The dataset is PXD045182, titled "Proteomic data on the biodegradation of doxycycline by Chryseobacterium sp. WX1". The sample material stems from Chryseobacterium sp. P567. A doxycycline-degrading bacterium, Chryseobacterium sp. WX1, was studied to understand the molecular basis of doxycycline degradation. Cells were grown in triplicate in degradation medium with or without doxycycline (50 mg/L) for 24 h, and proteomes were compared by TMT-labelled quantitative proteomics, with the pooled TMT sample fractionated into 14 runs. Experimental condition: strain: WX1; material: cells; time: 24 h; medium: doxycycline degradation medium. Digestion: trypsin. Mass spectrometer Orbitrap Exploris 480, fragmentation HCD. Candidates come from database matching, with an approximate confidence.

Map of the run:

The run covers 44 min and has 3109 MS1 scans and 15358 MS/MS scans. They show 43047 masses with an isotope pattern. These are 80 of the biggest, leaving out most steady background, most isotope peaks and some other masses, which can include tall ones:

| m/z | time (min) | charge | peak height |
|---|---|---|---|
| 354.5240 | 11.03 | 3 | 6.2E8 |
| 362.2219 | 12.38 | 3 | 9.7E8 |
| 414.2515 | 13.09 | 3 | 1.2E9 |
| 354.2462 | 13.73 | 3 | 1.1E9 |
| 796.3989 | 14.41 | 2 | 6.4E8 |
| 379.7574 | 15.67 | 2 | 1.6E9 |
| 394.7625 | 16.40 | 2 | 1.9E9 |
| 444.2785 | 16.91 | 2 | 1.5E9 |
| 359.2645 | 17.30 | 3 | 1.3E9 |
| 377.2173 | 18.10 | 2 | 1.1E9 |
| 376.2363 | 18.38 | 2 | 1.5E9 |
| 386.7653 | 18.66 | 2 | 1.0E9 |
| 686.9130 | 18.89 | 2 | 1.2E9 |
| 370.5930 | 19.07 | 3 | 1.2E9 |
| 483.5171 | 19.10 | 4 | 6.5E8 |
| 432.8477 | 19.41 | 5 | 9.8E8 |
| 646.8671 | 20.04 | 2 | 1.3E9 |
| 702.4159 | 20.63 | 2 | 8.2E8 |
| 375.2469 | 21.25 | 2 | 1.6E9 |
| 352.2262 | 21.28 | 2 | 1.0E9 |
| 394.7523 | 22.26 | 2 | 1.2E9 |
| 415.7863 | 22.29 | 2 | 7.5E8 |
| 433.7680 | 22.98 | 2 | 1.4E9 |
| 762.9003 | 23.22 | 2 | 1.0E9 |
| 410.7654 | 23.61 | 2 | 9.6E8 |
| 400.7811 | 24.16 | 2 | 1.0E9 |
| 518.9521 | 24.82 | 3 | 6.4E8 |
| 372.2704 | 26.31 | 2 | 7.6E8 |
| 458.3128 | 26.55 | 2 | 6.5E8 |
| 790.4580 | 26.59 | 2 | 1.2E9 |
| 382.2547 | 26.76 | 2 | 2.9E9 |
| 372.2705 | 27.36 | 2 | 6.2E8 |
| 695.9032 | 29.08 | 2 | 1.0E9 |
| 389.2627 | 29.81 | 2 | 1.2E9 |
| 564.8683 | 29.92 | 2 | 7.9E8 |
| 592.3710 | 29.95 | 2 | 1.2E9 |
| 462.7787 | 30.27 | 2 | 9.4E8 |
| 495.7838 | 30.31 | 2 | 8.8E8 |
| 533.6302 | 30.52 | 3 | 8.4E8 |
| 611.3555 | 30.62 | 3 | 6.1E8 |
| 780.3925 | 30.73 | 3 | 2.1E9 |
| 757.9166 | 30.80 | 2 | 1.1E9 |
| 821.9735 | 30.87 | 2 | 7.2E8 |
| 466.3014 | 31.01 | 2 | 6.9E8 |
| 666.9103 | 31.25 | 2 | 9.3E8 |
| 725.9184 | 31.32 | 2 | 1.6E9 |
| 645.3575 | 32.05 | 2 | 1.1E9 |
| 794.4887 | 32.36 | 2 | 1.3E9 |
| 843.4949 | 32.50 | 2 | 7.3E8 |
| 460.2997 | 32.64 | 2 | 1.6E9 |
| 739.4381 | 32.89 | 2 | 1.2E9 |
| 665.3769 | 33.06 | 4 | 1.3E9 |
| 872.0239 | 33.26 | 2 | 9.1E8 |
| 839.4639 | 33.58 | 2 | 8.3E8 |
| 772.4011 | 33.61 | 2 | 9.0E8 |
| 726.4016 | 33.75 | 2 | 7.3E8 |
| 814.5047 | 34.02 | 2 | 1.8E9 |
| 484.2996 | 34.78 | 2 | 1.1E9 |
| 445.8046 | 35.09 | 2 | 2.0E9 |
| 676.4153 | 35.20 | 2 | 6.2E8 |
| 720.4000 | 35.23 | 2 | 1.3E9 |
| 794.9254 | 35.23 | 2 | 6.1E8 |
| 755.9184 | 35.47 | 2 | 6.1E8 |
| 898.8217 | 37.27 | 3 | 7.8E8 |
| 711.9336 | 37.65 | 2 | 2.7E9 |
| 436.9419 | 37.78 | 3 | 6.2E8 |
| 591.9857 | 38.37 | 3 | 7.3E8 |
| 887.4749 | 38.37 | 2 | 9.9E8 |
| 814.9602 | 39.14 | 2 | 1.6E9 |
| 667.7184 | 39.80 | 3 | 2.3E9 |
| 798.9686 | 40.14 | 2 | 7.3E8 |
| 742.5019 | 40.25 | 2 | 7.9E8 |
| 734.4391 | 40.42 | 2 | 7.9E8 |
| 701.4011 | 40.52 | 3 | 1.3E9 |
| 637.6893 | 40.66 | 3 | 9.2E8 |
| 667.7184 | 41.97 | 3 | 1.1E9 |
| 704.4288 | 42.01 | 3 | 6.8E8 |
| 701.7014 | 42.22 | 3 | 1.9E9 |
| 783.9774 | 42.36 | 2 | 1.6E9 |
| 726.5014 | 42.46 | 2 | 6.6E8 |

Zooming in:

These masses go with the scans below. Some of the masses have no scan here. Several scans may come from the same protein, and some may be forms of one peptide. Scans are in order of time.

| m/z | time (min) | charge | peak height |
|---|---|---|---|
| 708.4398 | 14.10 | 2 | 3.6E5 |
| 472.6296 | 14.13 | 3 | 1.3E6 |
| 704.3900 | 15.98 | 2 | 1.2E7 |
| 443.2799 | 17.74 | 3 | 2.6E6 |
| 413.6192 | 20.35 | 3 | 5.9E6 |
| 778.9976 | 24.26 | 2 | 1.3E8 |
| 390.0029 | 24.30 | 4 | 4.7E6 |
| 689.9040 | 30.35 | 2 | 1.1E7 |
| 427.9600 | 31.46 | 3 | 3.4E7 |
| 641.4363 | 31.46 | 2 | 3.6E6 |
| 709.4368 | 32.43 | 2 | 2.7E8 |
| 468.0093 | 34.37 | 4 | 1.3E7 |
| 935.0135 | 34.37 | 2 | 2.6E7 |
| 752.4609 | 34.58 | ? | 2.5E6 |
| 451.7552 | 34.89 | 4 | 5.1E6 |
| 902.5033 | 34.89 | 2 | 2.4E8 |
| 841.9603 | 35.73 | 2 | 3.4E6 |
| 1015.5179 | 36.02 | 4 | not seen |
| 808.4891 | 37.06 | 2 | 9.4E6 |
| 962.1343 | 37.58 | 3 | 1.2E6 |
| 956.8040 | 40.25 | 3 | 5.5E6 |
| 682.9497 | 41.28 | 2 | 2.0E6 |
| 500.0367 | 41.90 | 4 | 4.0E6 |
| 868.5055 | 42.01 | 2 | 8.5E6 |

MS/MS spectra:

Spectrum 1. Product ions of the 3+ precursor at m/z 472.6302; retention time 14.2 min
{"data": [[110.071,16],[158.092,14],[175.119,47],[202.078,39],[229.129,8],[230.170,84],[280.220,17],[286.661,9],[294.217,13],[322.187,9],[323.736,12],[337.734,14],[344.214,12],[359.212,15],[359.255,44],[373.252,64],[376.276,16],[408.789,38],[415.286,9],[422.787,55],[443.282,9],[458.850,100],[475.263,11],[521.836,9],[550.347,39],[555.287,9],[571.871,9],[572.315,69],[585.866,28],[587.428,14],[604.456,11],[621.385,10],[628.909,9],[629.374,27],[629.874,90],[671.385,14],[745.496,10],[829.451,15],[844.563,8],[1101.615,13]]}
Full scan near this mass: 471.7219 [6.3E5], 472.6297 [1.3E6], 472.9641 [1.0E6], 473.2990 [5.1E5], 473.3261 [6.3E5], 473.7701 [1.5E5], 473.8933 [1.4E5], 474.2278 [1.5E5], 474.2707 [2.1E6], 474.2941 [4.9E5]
First choice: [TMT6plex]-K[TMT6plex]SAVPTGAAR - 0.99
Protein: ATP synthase subunit a (atpB, A0A411DI85, Chryseobacterium indologenes)
Peak assignments: 158.092 (y1-NH3) | 175.119 (y1) | 229.129 (y2-NH3) | 230.170 (intact tag) | 286.661 (y6^2+) | 294.217 (b1^2+) | 337.734 (b2^2+) | 373.252 (b3^2+) | 422.787 (b4^2+) | 475.263 (y5) | 521.836 (b6^2+) | 550.347 (b7^2+) | 555.287 (y6-NH3) | 572.315 (y6) | 585.866 (b8^2+) | 587.428 (b1) | 621.385 (b9^2+) | 671.385 (y7) | 745.496 (b3) | 829.451 (y9) | 844.563 (b4)

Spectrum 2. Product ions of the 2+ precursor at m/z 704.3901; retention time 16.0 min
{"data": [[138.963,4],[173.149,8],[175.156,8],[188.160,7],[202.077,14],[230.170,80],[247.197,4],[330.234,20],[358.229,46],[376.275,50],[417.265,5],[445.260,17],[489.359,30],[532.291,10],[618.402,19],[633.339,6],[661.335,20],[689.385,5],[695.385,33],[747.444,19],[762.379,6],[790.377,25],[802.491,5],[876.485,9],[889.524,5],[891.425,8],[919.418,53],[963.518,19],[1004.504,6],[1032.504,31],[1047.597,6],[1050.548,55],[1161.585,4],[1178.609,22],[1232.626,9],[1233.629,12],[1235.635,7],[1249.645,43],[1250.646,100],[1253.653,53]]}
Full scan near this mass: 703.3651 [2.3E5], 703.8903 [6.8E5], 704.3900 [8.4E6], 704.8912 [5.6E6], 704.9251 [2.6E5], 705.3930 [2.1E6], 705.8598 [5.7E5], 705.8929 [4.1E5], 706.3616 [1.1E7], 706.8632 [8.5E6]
First choice: [TMT6plex]-QSSEEEIK[TMT6plex] - 0.99
Protein: DNA-binding response regulator (EG352_01440, A0A1Z3VZ97, Chryseobacterium indologenes)
Peak assignments: 230.170 (intact tag) | 330.234 (a1) | 358.229 (b1) | 376.275 (y1) | 417.265 (a2) | 445.260 (b2) | 489.359 (y2) | 532.291 (b3) | 618.402 (y3) | 633.339 (a4) | 661.335 (b4) | 695.385 (prec-H2O^2+) | 747.444 (y4) | 762.379 (a5) | 790.377 (b5) | 876.485 (y5) | 891.425 (a6) | 919.418 (b6) | 963.518 (y6) | 1004.504 (a7) | 1032.504 (b7) | 1050.548 (y7)

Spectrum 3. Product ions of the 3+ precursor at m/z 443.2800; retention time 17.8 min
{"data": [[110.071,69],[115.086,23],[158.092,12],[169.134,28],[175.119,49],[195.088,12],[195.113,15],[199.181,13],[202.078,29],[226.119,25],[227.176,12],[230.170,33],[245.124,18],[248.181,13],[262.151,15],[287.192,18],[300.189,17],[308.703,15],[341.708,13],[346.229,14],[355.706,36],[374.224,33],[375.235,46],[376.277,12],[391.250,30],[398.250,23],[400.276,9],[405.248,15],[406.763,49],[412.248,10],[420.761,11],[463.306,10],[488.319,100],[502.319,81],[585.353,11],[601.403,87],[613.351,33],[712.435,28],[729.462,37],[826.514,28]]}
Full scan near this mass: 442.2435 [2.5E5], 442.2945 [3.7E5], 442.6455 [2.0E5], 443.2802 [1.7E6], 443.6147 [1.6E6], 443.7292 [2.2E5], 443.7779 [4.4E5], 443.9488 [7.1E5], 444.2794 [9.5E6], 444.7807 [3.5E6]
First choice: GSK[TMT6plex]PQIIISR - 0.99
Protein: Transcription termination/antitermination protein NusA (nusA, A0A1Z3W725, Chryseobacterium indologenes)
Peak assignments: 158.092 (y1-NH3) | 175.119 (y1) | 199.181 (internal II-CO) | 226.119 (internal PQ) | 227.176 (internal II) | 230.170 (intact tag) | 245.124 (y2-NH3) | 262.151 (y2) | 300.189 (b4^2+) | 355.706 (b5-NH3^2+) | 375.235 (y3) | 405.248 (y7-NH3^2+) | 412.248 (b6-NH3^2+) | 420.761 (b6^2+) | 488.319 (y4) | 502.319 (b3) | 601.403 (y5) | 712.435 (y6-NH3) | 729.462 (y6) | 826.514 (y7)

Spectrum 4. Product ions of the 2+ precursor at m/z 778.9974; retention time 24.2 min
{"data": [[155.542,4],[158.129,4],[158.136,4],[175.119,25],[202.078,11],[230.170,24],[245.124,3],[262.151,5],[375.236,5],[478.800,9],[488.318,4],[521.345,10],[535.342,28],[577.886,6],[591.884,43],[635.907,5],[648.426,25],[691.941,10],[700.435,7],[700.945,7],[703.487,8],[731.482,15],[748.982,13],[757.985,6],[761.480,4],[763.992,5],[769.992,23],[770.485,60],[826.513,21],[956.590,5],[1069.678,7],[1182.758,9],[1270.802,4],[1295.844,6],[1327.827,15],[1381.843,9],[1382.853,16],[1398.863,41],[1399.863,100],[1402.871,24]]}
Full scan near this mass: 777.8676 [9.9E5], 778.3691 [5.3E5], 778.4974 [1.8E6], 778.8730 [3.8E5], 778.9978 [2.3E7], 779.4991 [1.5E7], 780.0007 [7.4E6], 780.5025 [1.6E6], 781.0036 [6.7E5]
Relative to scan 3, the neutral mass is about 229.16 Da heavier. Recurring here: that scan's y1, y2, y3, y4 and y7. Shifted by that mass, divided by the ion's charge: scan 3's b3 to 731.482, b6^2+ to 535.342.
First choice: [TMT6plex]-GSK[TMT6plex]PQIIISR - 0.99
Protein: Transcription termination/antitermination protein NusA (nusA, A0A1Z3W725, Chryseobacterium indologenes)
Peak assignments: 175.119 (y1) | 230.170 (intact tag) | 245.124 (y2-NH3) | 262.151 (y2) | 375.236 (y3) | 478.800 (b5^2+) | 488.318 (y4) | 535.342 (b6^2+) | 591.884 (b7^2+) | 635.907 (y9^2+) | 648.426 (b8^2+) | 691.941 (b9^2+) | 703.487 (a3) | 731.482 (b3) | 769.992 (prec-H2O^2+) | 770.485 (prec-NH3^2+) | 826.513 (y7) | 956.590 (b5) | 1069.678 (b6) | 1182.758 (b7) | 1270.802 (y9) | 1295.844 (b8)

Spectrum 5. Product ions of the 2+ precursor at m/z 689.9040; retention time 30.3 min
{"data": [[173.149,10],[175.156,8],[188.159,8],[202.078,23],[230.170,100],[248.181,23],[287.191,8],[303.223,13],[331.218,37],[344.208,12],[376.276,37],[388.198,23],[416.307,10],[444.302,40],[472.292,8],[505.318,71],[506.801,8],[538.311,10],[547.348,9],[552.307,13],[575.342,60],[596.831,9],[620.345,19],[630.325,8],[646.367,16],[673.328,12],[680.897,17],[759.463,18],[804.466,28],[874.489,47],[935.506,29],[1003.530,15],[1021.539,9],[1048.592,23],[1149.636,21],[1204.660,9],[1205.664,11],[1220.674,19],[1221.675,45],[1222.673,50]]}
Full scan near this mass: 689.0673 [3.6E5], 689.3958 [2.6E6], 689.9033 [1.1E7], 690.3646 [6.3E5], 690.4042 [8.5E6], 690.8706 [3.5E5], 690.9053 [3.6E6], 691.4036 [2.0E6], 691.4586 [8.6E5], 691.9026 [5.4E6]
First choice: [TMT6plex]-TLMIADEK[TMT6plex] - 0.85
Protein: SdiA-regulated family protein (EU348_14110, A0A411DPH9, Chryseobacterium indologenes)
Peak assignments: 230.170 (intact tag) | 303.223 (a1) | 331.218 (b1) | 376.276 (y1) | 416.307 (a2) | 444.302 (b2) | 505.318 (y2) | 547.348 (a3) | 575.342 (b3) | 620.345 (y3) | 680.897 (prec-H2O^2+) | 759.463 (b5) | 804.466 (y5) | 874.489 (b6) | 935.506 (y6) | 1003.530 (b7) | 1048.592 (y7)

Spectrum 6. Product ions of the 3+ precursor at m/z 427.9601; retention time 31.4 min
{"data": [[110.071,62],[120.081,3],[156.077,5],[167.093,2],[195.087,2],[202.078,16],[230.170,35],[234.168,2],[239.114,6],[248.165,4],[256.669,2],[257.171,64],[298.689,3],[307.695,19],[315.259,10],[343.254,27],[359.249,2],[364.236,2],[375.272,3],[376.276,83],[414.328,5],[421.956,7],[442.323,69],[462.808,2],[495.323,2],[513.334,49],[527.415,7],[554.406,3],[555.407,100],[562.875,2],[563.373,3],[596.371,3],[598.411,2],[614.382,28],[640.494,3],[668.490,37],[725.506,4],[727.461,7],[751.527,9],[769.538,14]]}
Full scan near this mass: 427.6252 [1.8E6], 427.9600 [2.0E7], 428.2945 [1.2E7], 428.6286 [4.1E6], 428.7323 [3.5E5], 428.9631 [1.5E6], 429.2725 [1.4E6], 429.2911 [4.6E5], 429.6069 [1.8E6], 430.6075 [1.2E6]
First choice: [TMT6plex]-IVLLTHK[TMT6plex] - 0.99
Protein: SdiA-regulated family protein (EU348_14110, A0A411DPH9, Chryseobacterium indologenes)
Peak assignments: 110.071 (Imm-H) | 230.170 (intact tag) | 239.114 (internal TH) | 257.171 (y2^2+) | 298.689 (y3-H2O^2+) | 307.695 (y3^2+) | 315.259 (a1) | 343.254 (b1) | 359.249 (y1-NH3) | 364.236 (y4^2+) | 376.276 (y1) | 414.328 (a2) | 421.956 (prec-H2O^3+) | 442.323 (b2) | 495.323 (y2-H2O) | 513.334 (y2) | 527.415 (a3) | 555.407 (b3) | 596.371 (y3-H2O) | 614.382 (y3) | 640.494 (a4) | 668.490 (b4) | 727.461 (y4) | 751.527 (b5-H2O) | 769.538 (b5)

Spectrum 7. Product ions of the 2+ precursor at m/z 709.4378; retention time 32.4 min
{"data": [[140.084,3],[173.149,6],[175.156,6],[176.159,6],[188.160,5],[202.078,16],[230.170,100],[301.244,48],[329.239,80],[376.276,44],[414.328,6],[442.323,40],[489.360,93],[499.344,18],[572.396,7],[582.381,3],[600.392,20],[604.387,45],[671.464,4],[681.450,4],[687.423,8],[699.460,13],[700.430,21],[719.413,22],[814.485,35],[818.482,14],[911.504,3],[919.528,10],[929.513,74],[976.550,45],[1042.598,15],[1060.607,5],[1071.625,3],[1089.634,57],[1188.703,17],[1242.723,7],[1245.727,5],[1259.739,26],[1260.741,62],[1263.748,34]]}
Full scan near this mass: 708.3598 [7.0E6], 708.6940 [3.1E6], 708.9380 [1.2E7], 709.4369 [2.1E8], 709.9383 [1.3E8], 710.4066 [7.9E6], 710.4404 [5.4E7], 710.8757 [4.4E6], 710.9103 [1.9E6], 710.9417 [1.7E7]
First choice: [TMT6plex]-VLGTVDDIK[TMT6plex] - 0.99
Protein: N5-carboxyaminoimidazole ribonucleotide mutase (purE, A0A1Z3W3D3, Chryseobacterium indologenes)
Peak assignments: 230.170 (intact tag) | 301.244 (a1) | 329.239 (b1) | 376.276 (y1) | 414.328 (a2) | 442.323 (b2) | 489.360 (y2) | 499.344 (b3) | 572.396 (a4) | 582.381 (b4-H2O) | 600.392 (b4) | 604.387 (y3) | 671.464 (a5) | 681.450 (b5-H2O) | 699.460 (b5) | 700.430 (prec-H2O^2+) | 719.413 (y4) | 814.485 (b6) | 818.482 (y5) | 911.504 (b7-H2O) | 919.528 (y6) | 929.513 (b7) | 976.550 (y7) | 1042.598 (b8) | 1071.625 (y8-H2O) | 1089.634 (y8)

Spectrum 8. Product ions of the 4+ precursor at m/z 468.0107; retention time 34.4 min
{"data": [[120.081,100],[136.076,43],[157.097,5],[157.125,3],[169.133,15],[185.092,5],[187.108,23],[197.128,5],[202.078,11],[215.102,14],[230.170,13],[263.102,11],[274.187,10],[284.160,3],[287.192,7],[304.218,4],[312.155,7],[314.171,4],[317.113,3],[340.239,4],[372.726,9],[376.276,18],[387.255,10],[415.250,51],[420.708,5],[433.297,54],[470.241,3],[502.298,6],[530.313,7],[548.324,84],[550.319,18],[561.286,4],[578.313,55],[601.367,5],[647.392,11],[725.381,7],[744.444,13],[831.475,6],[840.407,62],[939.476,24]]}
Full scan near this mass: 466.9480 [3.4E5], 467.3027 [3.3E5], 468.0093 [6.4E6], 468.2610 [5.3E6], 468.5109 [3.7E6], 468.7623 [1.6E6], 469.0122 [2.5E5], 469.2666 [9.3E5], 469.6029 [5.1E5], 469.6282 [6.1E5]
First choice: [TMT6plex]-GQYFDVVSPVDGK[TMT6plex] - 0.99
Protein: Aldehyde dehydrogenase (EU348_04185, A0A411DJ84, Chryseobacterium indologenes)
Peak assignments: 120.081 (Imm-F) | 136.076 (Imm-Y) | 157.097 (internal SP-CO) | 169.133 (internal PV-CO) | 185.092 (internal SP) | 187.108 (internal VS) | 197.128 (internal PV) | 215.102 (internal DV) | 230.170 (intact tag) | 263.102 (internal FD) | 284.160 (internal VSP) | 287.192 (b1) | 312.155 (internal PVD) | 314.171 (internal DVV) | 372.726 (y5^2+) | 376.276 (y1) | 387.255 (a2) | 415.250 (b2) | 433.297 (y2) | 530.313 (y3-H2O) | 548.324 (y3) | 550.319 (a3) | 561.286 (b3-NH3) | 578.313 (b3) | 647.392 (y4) | 725.381 (b4) | 744.444 (y5) | 831.475 (y6) | 840.407 (b5) | 939.476 (b6)

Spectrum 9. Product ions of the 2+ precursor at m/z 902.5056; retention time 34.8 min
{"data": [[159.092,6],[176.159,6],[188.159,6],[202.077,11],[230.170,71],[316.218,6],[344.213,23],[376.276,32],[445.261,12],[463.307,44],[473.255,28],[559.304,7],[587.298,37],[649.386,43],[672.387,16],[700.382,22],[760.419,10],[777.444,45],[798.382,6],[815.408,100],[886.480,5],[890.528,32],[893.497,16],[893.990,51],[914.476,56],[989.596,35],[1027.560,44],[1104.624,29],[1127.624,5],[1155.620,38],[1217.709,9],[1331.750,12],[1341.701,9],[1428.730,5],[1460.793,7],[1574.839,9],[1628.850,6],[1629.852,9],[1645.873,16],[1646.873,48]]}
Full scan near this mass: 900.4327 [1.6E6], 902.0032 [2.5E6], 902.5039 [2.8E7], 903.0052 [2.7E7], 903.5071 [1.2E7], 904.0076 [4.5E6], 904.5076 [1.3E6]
First choice: [TMT6plex]-NENIDVIQWSK[TMT6plex] - 0.99
Protein: Transcription termination/antitermination protein NusA (nusA, A0A1Z3W725, Chryseobacterium indologenes)
Peak assignments: 159.092 (Imm-W) | 230.170 (intact tag) | 316.218 (a1) | 344.213 (b1) | 376.276 (y1) | 445.261 (a2) | 463.307 (y2) | 473.255 (b2) | 559.304 (a3) | 587.298 (b3) | 649.386 (y3) | 672.387 (a4) | 700.382 (b4) | 760.419 (y4-NH3) | 777.444 (y4) | 798.382 (b5-NH3) | 815.408 (b5) | 886.480 (a6) | 890.528 (y5) | 893.497 (prec-H2O^2+) | 893.990 (prec-NH3^2+) | 914.476 (b6) | 989.596 (y6) | 1027.560 (b7) | 1104.624 (y7) | 1127.624 (a8) | 1155.620 (b8) | 1217.709 (y8) | 1331.750 (y9) | 1341.701 (b9) | 1428.730 (b10) | 1460.793 (y10)

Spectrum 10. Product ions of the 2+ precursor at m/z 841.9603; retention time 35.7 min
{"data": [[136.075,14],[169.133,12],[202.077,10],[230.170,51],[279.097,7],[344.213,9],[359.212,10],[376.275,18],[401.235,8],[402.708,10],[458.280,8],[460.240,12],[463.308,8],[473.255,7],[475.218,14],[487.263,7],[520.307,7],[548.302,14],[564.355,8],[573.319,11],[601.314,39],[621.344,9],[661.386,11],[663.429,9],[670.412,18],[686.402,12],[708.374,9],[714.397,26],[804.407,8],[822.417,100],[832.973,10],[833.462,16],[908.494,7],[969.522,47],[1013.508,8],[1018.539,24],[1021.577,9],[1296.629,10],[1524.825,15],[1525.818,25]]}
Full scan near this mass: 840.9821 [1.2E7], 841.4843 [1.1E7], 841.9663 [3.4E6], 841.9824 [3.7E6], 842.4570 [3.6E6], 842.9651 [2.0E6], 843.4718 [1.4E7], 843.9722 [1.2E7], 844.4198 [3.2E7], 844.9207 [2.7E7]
First choice: [TMT6plex]-ENQIPSDFFK[TMT6plex] - 0.99
Protein: Transcription termination/antitermination protein NusA (nusA, A0A1Z3W725, Chryseobacterium indologenes)
Peak assignments: 230.170 (intact tag) | 359.212 (b1) | 376.275 (y1) | 473.255 (b2) | 573.319 (a3) | 601.314 (b3) | 670.412 (y3) | 686.402 (a4) | 714.397 (b4) | 969.522 (y6) | 1013.508 (b7)

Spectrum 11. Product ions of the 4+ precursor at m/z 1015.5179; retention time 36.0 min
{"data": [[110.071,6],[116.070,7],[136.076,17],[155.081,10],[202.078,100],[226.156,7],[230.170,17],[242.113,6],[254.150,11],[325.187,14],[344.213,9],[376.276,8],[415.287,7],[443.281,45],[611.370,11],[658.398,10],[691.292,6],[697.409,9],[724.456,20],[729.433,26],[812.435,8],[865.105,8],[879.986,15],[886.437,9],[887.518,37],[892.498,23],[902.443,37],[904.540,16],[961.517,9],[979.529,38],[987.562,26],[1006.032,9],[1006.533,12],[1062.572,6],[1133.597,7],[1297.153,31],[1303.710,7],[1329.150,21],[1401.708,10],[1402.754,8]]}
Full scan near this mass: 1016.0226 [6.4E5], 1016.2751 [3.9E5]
First choice: [TMT6plex]-DLSLAYSPGVAVPC[Carbamidomethyl]M[Oxidation]EIHDK[TMT6plex]PETVYDYTGK[TMT6plex] - 0.90
Protein: NADP-dependent malic enzyme (EU348_20275, A0A411DSP2, Chryseobacterium indologenes)
Peak assignments: 110.071 (Imm-H) | 136.076 (Imm-Y) | 230.170 (intact tag) | 242.113 (internal SPG) | 254.150 (internal PGV) | 325.187 (internal PGVA) | 376.276 (y1) | 415.287 (y2-H2O) | 658.398 (b4) | 697.409 (y4) | 729.433 (b5) | 812.435 (y5) | 879.986 (y11^2+) | 886.437 (y18^3+) | 892.498 (b6) | 961.517 (b7-H2O) | 979.529 (b7) | 1006.032 (y13^2+) | 1006.533 (y13^2+ isotope) | 1062.572 (y14^2+) | 1133.597 (b9) | 1297.153 (y18-CH4SO^2+) | 1303.710 (b11) | 1329.150 (y18^2+) | 1401.708 (y10)

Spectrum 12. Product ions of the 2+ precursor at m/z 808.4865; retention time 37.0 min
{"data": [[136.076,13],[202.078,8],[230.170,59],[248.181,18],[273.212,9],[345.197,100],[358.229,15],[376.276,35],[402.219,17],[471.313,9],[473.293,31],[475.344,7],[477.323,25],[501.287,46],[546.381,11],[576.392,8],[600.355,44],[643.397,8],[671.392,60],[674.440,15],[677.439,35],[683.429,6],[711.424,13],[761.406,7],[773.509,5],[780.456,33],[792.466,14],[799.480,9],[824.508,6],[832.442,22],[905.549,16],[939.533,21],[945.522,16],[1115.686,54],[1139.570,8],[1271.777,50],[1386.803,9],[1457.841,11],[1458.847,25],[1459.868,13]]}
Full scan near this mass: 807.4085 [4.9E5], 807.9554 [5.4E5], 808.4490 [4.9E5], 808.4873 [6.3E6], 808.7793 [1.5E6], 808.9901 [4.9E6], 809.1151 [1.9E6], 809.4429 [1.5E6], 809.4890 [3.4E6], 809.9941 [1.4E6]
First choice: [TMT6plex]-N[Deamidated]GVPILDTVTK[TMT6plex] - 0.99
Protein: Pseudouridine synthase (rluF, A0AAJ1R3Y1, Chryseobacterium gambrini)
Peak assignments: 230.170 (intact tag) | 345.197 (b1) | 376.276 (y1) | 402.219 (b2) | 473.293 (a3) | 477.323 (y2) | 501.287 (b3) | 576.392 (y3) | 677.439 (y4) | 683.429 (a5) | 711.424 (b5) | 792.466 (y5) | 799.480 (prec-H2O^2+) | 824.508 (b6) | 905.549 (y6) | 939.533 (b7) | 1115.686 (y8) | 1271.777 (y10)

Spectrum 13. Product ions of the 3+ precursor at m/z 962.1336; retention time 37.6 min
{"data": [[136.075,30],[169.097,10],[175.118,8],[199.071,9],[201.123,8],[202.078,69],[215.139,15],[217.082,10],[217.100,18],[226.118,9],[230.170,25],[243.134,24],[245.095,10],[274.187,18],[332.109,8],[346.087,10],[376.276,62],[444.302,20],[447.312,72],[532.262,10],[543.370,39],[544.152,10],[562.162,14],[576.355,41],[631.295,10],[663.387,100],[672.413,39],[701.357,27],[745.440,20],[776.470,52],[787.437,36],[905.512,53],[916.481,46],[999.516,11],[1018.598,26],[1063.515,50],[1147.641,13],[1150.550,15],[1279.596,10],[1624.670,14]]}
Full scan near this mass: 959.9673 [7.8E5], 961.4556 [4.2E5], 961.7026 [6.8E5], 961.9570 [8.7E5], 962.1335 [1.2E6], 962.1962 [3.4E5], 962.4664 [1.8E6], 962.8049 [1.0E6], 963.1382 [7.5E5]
First choice: [TMT6plex]-TIVEDEM[Oxidation]SEDDDLEIEISEAK[TMT6plex] - 0.99
Protein: Transcription termination/antitermination protein NusA (nusA, A0A1Z3W725, Chryseobacterium indologenes)
Peak assignments: 199.071 (internal SE-H2O) | 201.123 (internal IS) | 215.139 (internal LE-CO) | 217.082 (internal SE) | 230.170 (intact tag) | 243.134 (internal LE) | 332.109 (internal SED) | 346.087 (internal DDD) | 376.276 (y1) | 444.302 (b2) | 447.312 (y2) | 543.370 (b3) | 576.355 (y3) | 663.387 (y4) | 672.413 (b4) | 776.470 (y5) | 787.437 (b5) | 905.512 (y6) | 916.481 (b6) | 999.516 (b7-CH4SO) | 1018.598 (y7) | 1063.515 (b7) | 1147.641 (y8) | 1150.550 (b8) | 1279.596 (b9) | 1624.670 (b12)

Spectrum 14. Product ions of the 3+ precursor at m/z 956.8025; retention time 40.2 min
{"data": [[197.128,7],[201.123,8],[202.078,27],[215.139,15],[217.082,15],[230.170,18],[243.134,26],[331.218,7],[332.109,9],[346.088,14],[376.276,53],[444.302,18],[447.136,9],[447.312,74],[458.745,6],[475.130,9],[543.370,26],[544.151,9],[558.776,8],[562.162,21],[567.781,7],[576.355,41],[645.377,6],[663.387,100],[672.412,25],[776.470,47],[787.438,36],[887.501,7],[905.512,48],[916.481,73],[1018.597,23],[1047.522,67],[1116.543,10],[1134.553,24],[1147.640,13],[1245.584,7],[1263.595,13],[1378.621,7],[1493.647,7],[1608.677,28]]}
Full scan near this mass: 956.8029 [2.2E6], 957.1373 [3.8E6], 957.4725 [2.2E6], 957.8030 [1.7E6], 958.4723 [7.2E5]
Against scan 13, this peptide measures about 15.99 Da lighter. Recurring here: scan 13's y1, y2, y3, y4, y5, y6, y7 and y8. Shifted by that mass: that scan's b7 to 1047.522, b8 to 1134.553, b9 to 1263.595, b12 to 1608.677.
First choice: [TMT6plex]-TIVEDEMSEDDDLEIEISEAK[TMT6plex] - 0.99
Protein: Transcription termination/antitermination protein NusA (nusA, A0A1Z3W725, Chryseobacterium indologenes)
Peak assignments: 201.123 (internal IS) | 215.139 (internal LE-CO) | 217.082 (internal SE) | 230.170 (intact tag) | 243.134 (internal LE) | 331.218 (b1) | 332.109 (internal SED) | 346.088 (internal DDD) | 376.276 (y1) | 444.302 (b2) | 447.136 (internal SEDD) | 447.312 (y2) | 475.130 (internal EDDD) | 543.370 (b3) | 576.355 (y3) | 645.377 (y4-H2O) | 663.387 (y4) | 672.412 (b4) | 776.470 (y5) | 787.438 (b5) | 887.501 (y6-H2O) | 905.512 (y6) | 916.481 (b6) | 1018.597 (y7) | 1047.522 (b7) | 1116.543 (b8-H2O) | 1134.553 (b8) | 1147.640 (y8) | 1245.584 (b9-H2O) | 1263.595 (b9) | 1378.621 (b10) | 1493.647 (b11) | 1608.677 (b12)

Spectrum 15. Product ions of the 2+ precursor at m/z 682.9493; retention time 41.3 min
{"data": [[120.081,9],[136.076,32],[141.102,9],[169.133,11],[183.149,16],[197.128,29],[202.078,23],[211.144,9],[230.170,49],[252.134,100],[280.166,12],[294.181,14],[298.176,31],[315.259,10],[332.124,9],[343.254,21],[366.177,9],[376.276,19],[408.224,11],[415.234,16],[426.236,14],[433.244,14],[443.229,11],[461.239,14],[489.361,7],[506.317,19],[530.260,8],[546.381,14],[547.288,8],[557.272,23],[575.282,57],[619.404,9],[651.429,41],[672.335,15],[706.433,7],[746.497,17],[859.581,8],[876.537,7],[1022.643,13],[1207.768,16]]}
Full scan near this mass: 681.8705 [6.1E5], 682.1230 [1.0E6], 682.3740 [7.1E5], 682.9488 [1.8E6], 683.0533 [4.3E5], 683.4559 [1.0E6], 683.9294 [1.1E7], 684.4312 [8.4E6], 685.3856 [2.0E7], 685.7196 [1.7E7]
First choice: [TMT6plex]-LYISLGLK[TMT6plex] - 0.99
Protein: NADP-dependent malic enzyme (EU348_20275, A0A411DSP2, Chryseobacterium indologenes)
Peak assignments: 136.076 (Imm-Y) | 230.170 (intact tag) | 315.259 (a1) | 343.254 (b1) | 376.276 (y1) | 489.361 (y2) | 506.317 (b2) | 546.381 (y3) | 619.404 (b3) | 706.433 (b4) | 746.497 (y5) | 859.581 (y6) | 876.537 (b6) | 1022.643 (y7)

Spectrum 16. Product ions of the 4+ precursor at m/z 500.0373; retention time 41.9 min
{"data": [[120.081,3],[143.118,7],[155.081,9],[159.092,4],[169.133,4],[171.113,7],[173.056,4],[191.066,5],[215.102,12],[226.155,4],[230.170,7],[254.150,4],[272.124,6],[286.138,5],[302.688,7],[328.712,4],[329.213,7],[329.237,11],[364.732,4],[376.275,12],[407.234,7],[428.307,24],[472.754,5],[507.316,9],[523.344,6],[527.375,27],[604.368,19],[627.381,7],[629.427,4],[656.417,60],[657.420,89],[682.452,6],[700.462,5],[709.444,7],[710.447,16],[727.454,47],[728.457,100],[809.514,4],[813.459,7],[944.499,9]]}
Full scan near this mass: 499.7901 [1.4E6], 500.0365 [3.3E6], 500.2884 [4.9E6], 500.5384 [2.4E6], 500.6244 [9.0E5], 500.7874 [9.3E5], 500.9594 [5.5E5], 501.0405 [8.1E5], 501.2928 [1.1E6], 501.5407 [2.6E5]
First choice: [TMT6plex]-HIFWMPGVPVPMK[TMT6plex] - 0.99
Protein: ATP synthase subunit a (atpB, A0A411DI85, Chryseobacterium indologenes)
Peak assignments: 120.081 (Imm-F) | 159.092 (Imm-W) | 230.170 (intact tag) | 302.688 (y3^2+) | 376.275 (y1) | 407.234 (b4^2+) | 472.754 (b5^2+) | 507.316 (y2) | 604.368 (y3) | 627.381 (b3) | 813.459 (b4) | 944.499 (b5)

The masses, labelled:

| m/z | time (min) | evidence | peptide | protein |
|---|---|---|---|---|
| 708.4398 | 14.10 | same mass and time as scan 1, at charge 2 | [TMT6plex]-K[TMT6plex]SAVPTGAAR | atpB |
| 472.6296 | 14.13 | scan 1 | [TMT6plex]-K[TMT6plex]SAVPTGAAR | atpB |
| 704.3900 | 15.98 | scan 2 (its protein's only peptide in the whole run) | [TMT6plex]-QSSEEEIK[TMT6plex] | DNA-binding response regulator (A0A1Z3VZ97) (rests on one peptide) |
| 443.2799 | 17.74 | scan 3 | GSK[TMT6plex]PQIIISR | nusA |
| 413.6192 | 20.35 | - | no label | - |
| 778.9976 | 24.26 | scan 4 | [TMT6plex]-GSK[TMT6plex]PQIIISR | nusA |
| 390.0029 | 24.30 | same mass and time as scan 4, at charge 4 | [TMT6plex]-GSK[TMT6plex]PQIIISR | nusA |
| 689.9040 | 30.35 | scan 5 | [TMT6plex]-TLMIADEK[TMT6plex] | SdiA-regulated family protein (A0A411DPH9) |
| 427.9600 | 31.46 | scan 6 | [TMT6plex]-IVLLTHK[TMT6plex] | SdiA-regulated family protein (A0A411DPH9) |
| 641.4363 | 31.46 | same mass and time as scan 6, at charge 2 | [TMT6plex]-IVLLTHK[TMT6plex] | SdiA-regulated family protein (A0A411DPH9) |
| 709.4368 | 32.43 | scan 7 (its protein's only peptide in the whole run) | [TMT6plex]-VLGTVDDIK[TMT6plex] | purE (rests on one peptide) |
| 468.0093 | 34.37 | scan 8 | [TMT6plex]-GQYFDVVSPVDGK[TMT6plex] | Aldehyde dehydrogenase (A0A411DJ84) |
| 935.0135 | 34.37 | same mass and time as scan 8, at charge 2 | [TMT6plex]-GQYFDVVSPVDGK[TMT6plex] | Aldehyde dehydrogenase (A0A411DJ84) |
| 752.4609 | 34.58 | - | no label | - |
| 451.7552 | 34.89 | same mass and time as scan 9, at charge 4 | [TMT6plex]-NENIDVIQWSK[TMT6plex] | nusA |
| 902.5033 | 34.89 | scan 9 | [TMT6plex]-NENIDVIQWSK[TMT6plex] | nusA |
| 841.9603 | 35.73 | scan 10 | [TMT6plex]-ENQIPSDFFK[TMT6plex] | nusA |
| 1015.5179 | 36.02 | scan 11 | [TMT6plex]-DLSLAYSPGVAVPC[Carbamidomethyl]M[Oxidation]EIHDK[TMT6plex]PETVYDYTGK[TMT6plex] | NADP-dependent malic enzyme (A0A411DSP2) |
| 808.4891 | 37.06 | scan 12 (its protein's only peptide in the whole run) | [TMT6plex]-N[Deamidated]GVPILDTVTK[TMT6plex] | rluF (rests on one peptide) |
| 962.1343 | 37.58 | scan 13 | [TMT6plex]-TIVEDEM[Oxidation]SEDDDLEIEISEAK[TMT6plex] | nusA |
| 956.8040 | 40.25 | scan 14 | [TMT6plex]-TIVEDEMSEDDDLEIEISEAK[TMT6plex] | nusA |
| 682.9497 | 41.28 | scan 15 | [TMT6plex]-LYISLGLK[TMT6plex] | NADP-dependent malic enzyme (A0A411DSP2) |
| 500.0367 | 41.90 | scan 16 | [TMT6plex]-HIFWMPGVPVPMK[TMT6plex] | atpB |
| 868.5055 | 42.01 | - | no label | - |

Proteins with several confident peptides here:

- Scans 1 and 16: 2 peptides of ATP synthase subunit a (atpB, A0A411DI85, Chryseobacterium indologenes). These scans cover residues 167-176 and 256-268 of its 365 residues.
- Scans 3, 4, 9, 10, 13 and 14: 4 peptides of Transcription termination/antitermination protein NusA (nusA, A0A1Z3W725, Chryseobacterium indologenes). These scans cover residues 64-84, 168-177, 193-202 and 271-281 of its 411 residues.
- Scans 5 and 6: 2 peptides of SdiA-regulated family protein (EU348_14110, A0A411DPH9, Chryseobacterium indologenes). These scans cover residues 225-231 and 270-277 of its 290 residues.
- Scans 11 and 15: 2 peptides of NADP-dependent malic enzyme (EU348_20275, A0A411DSP2, Chryseobacterium indologenes). These scans cover residues 41-70 and 212-219 of its 761 residues.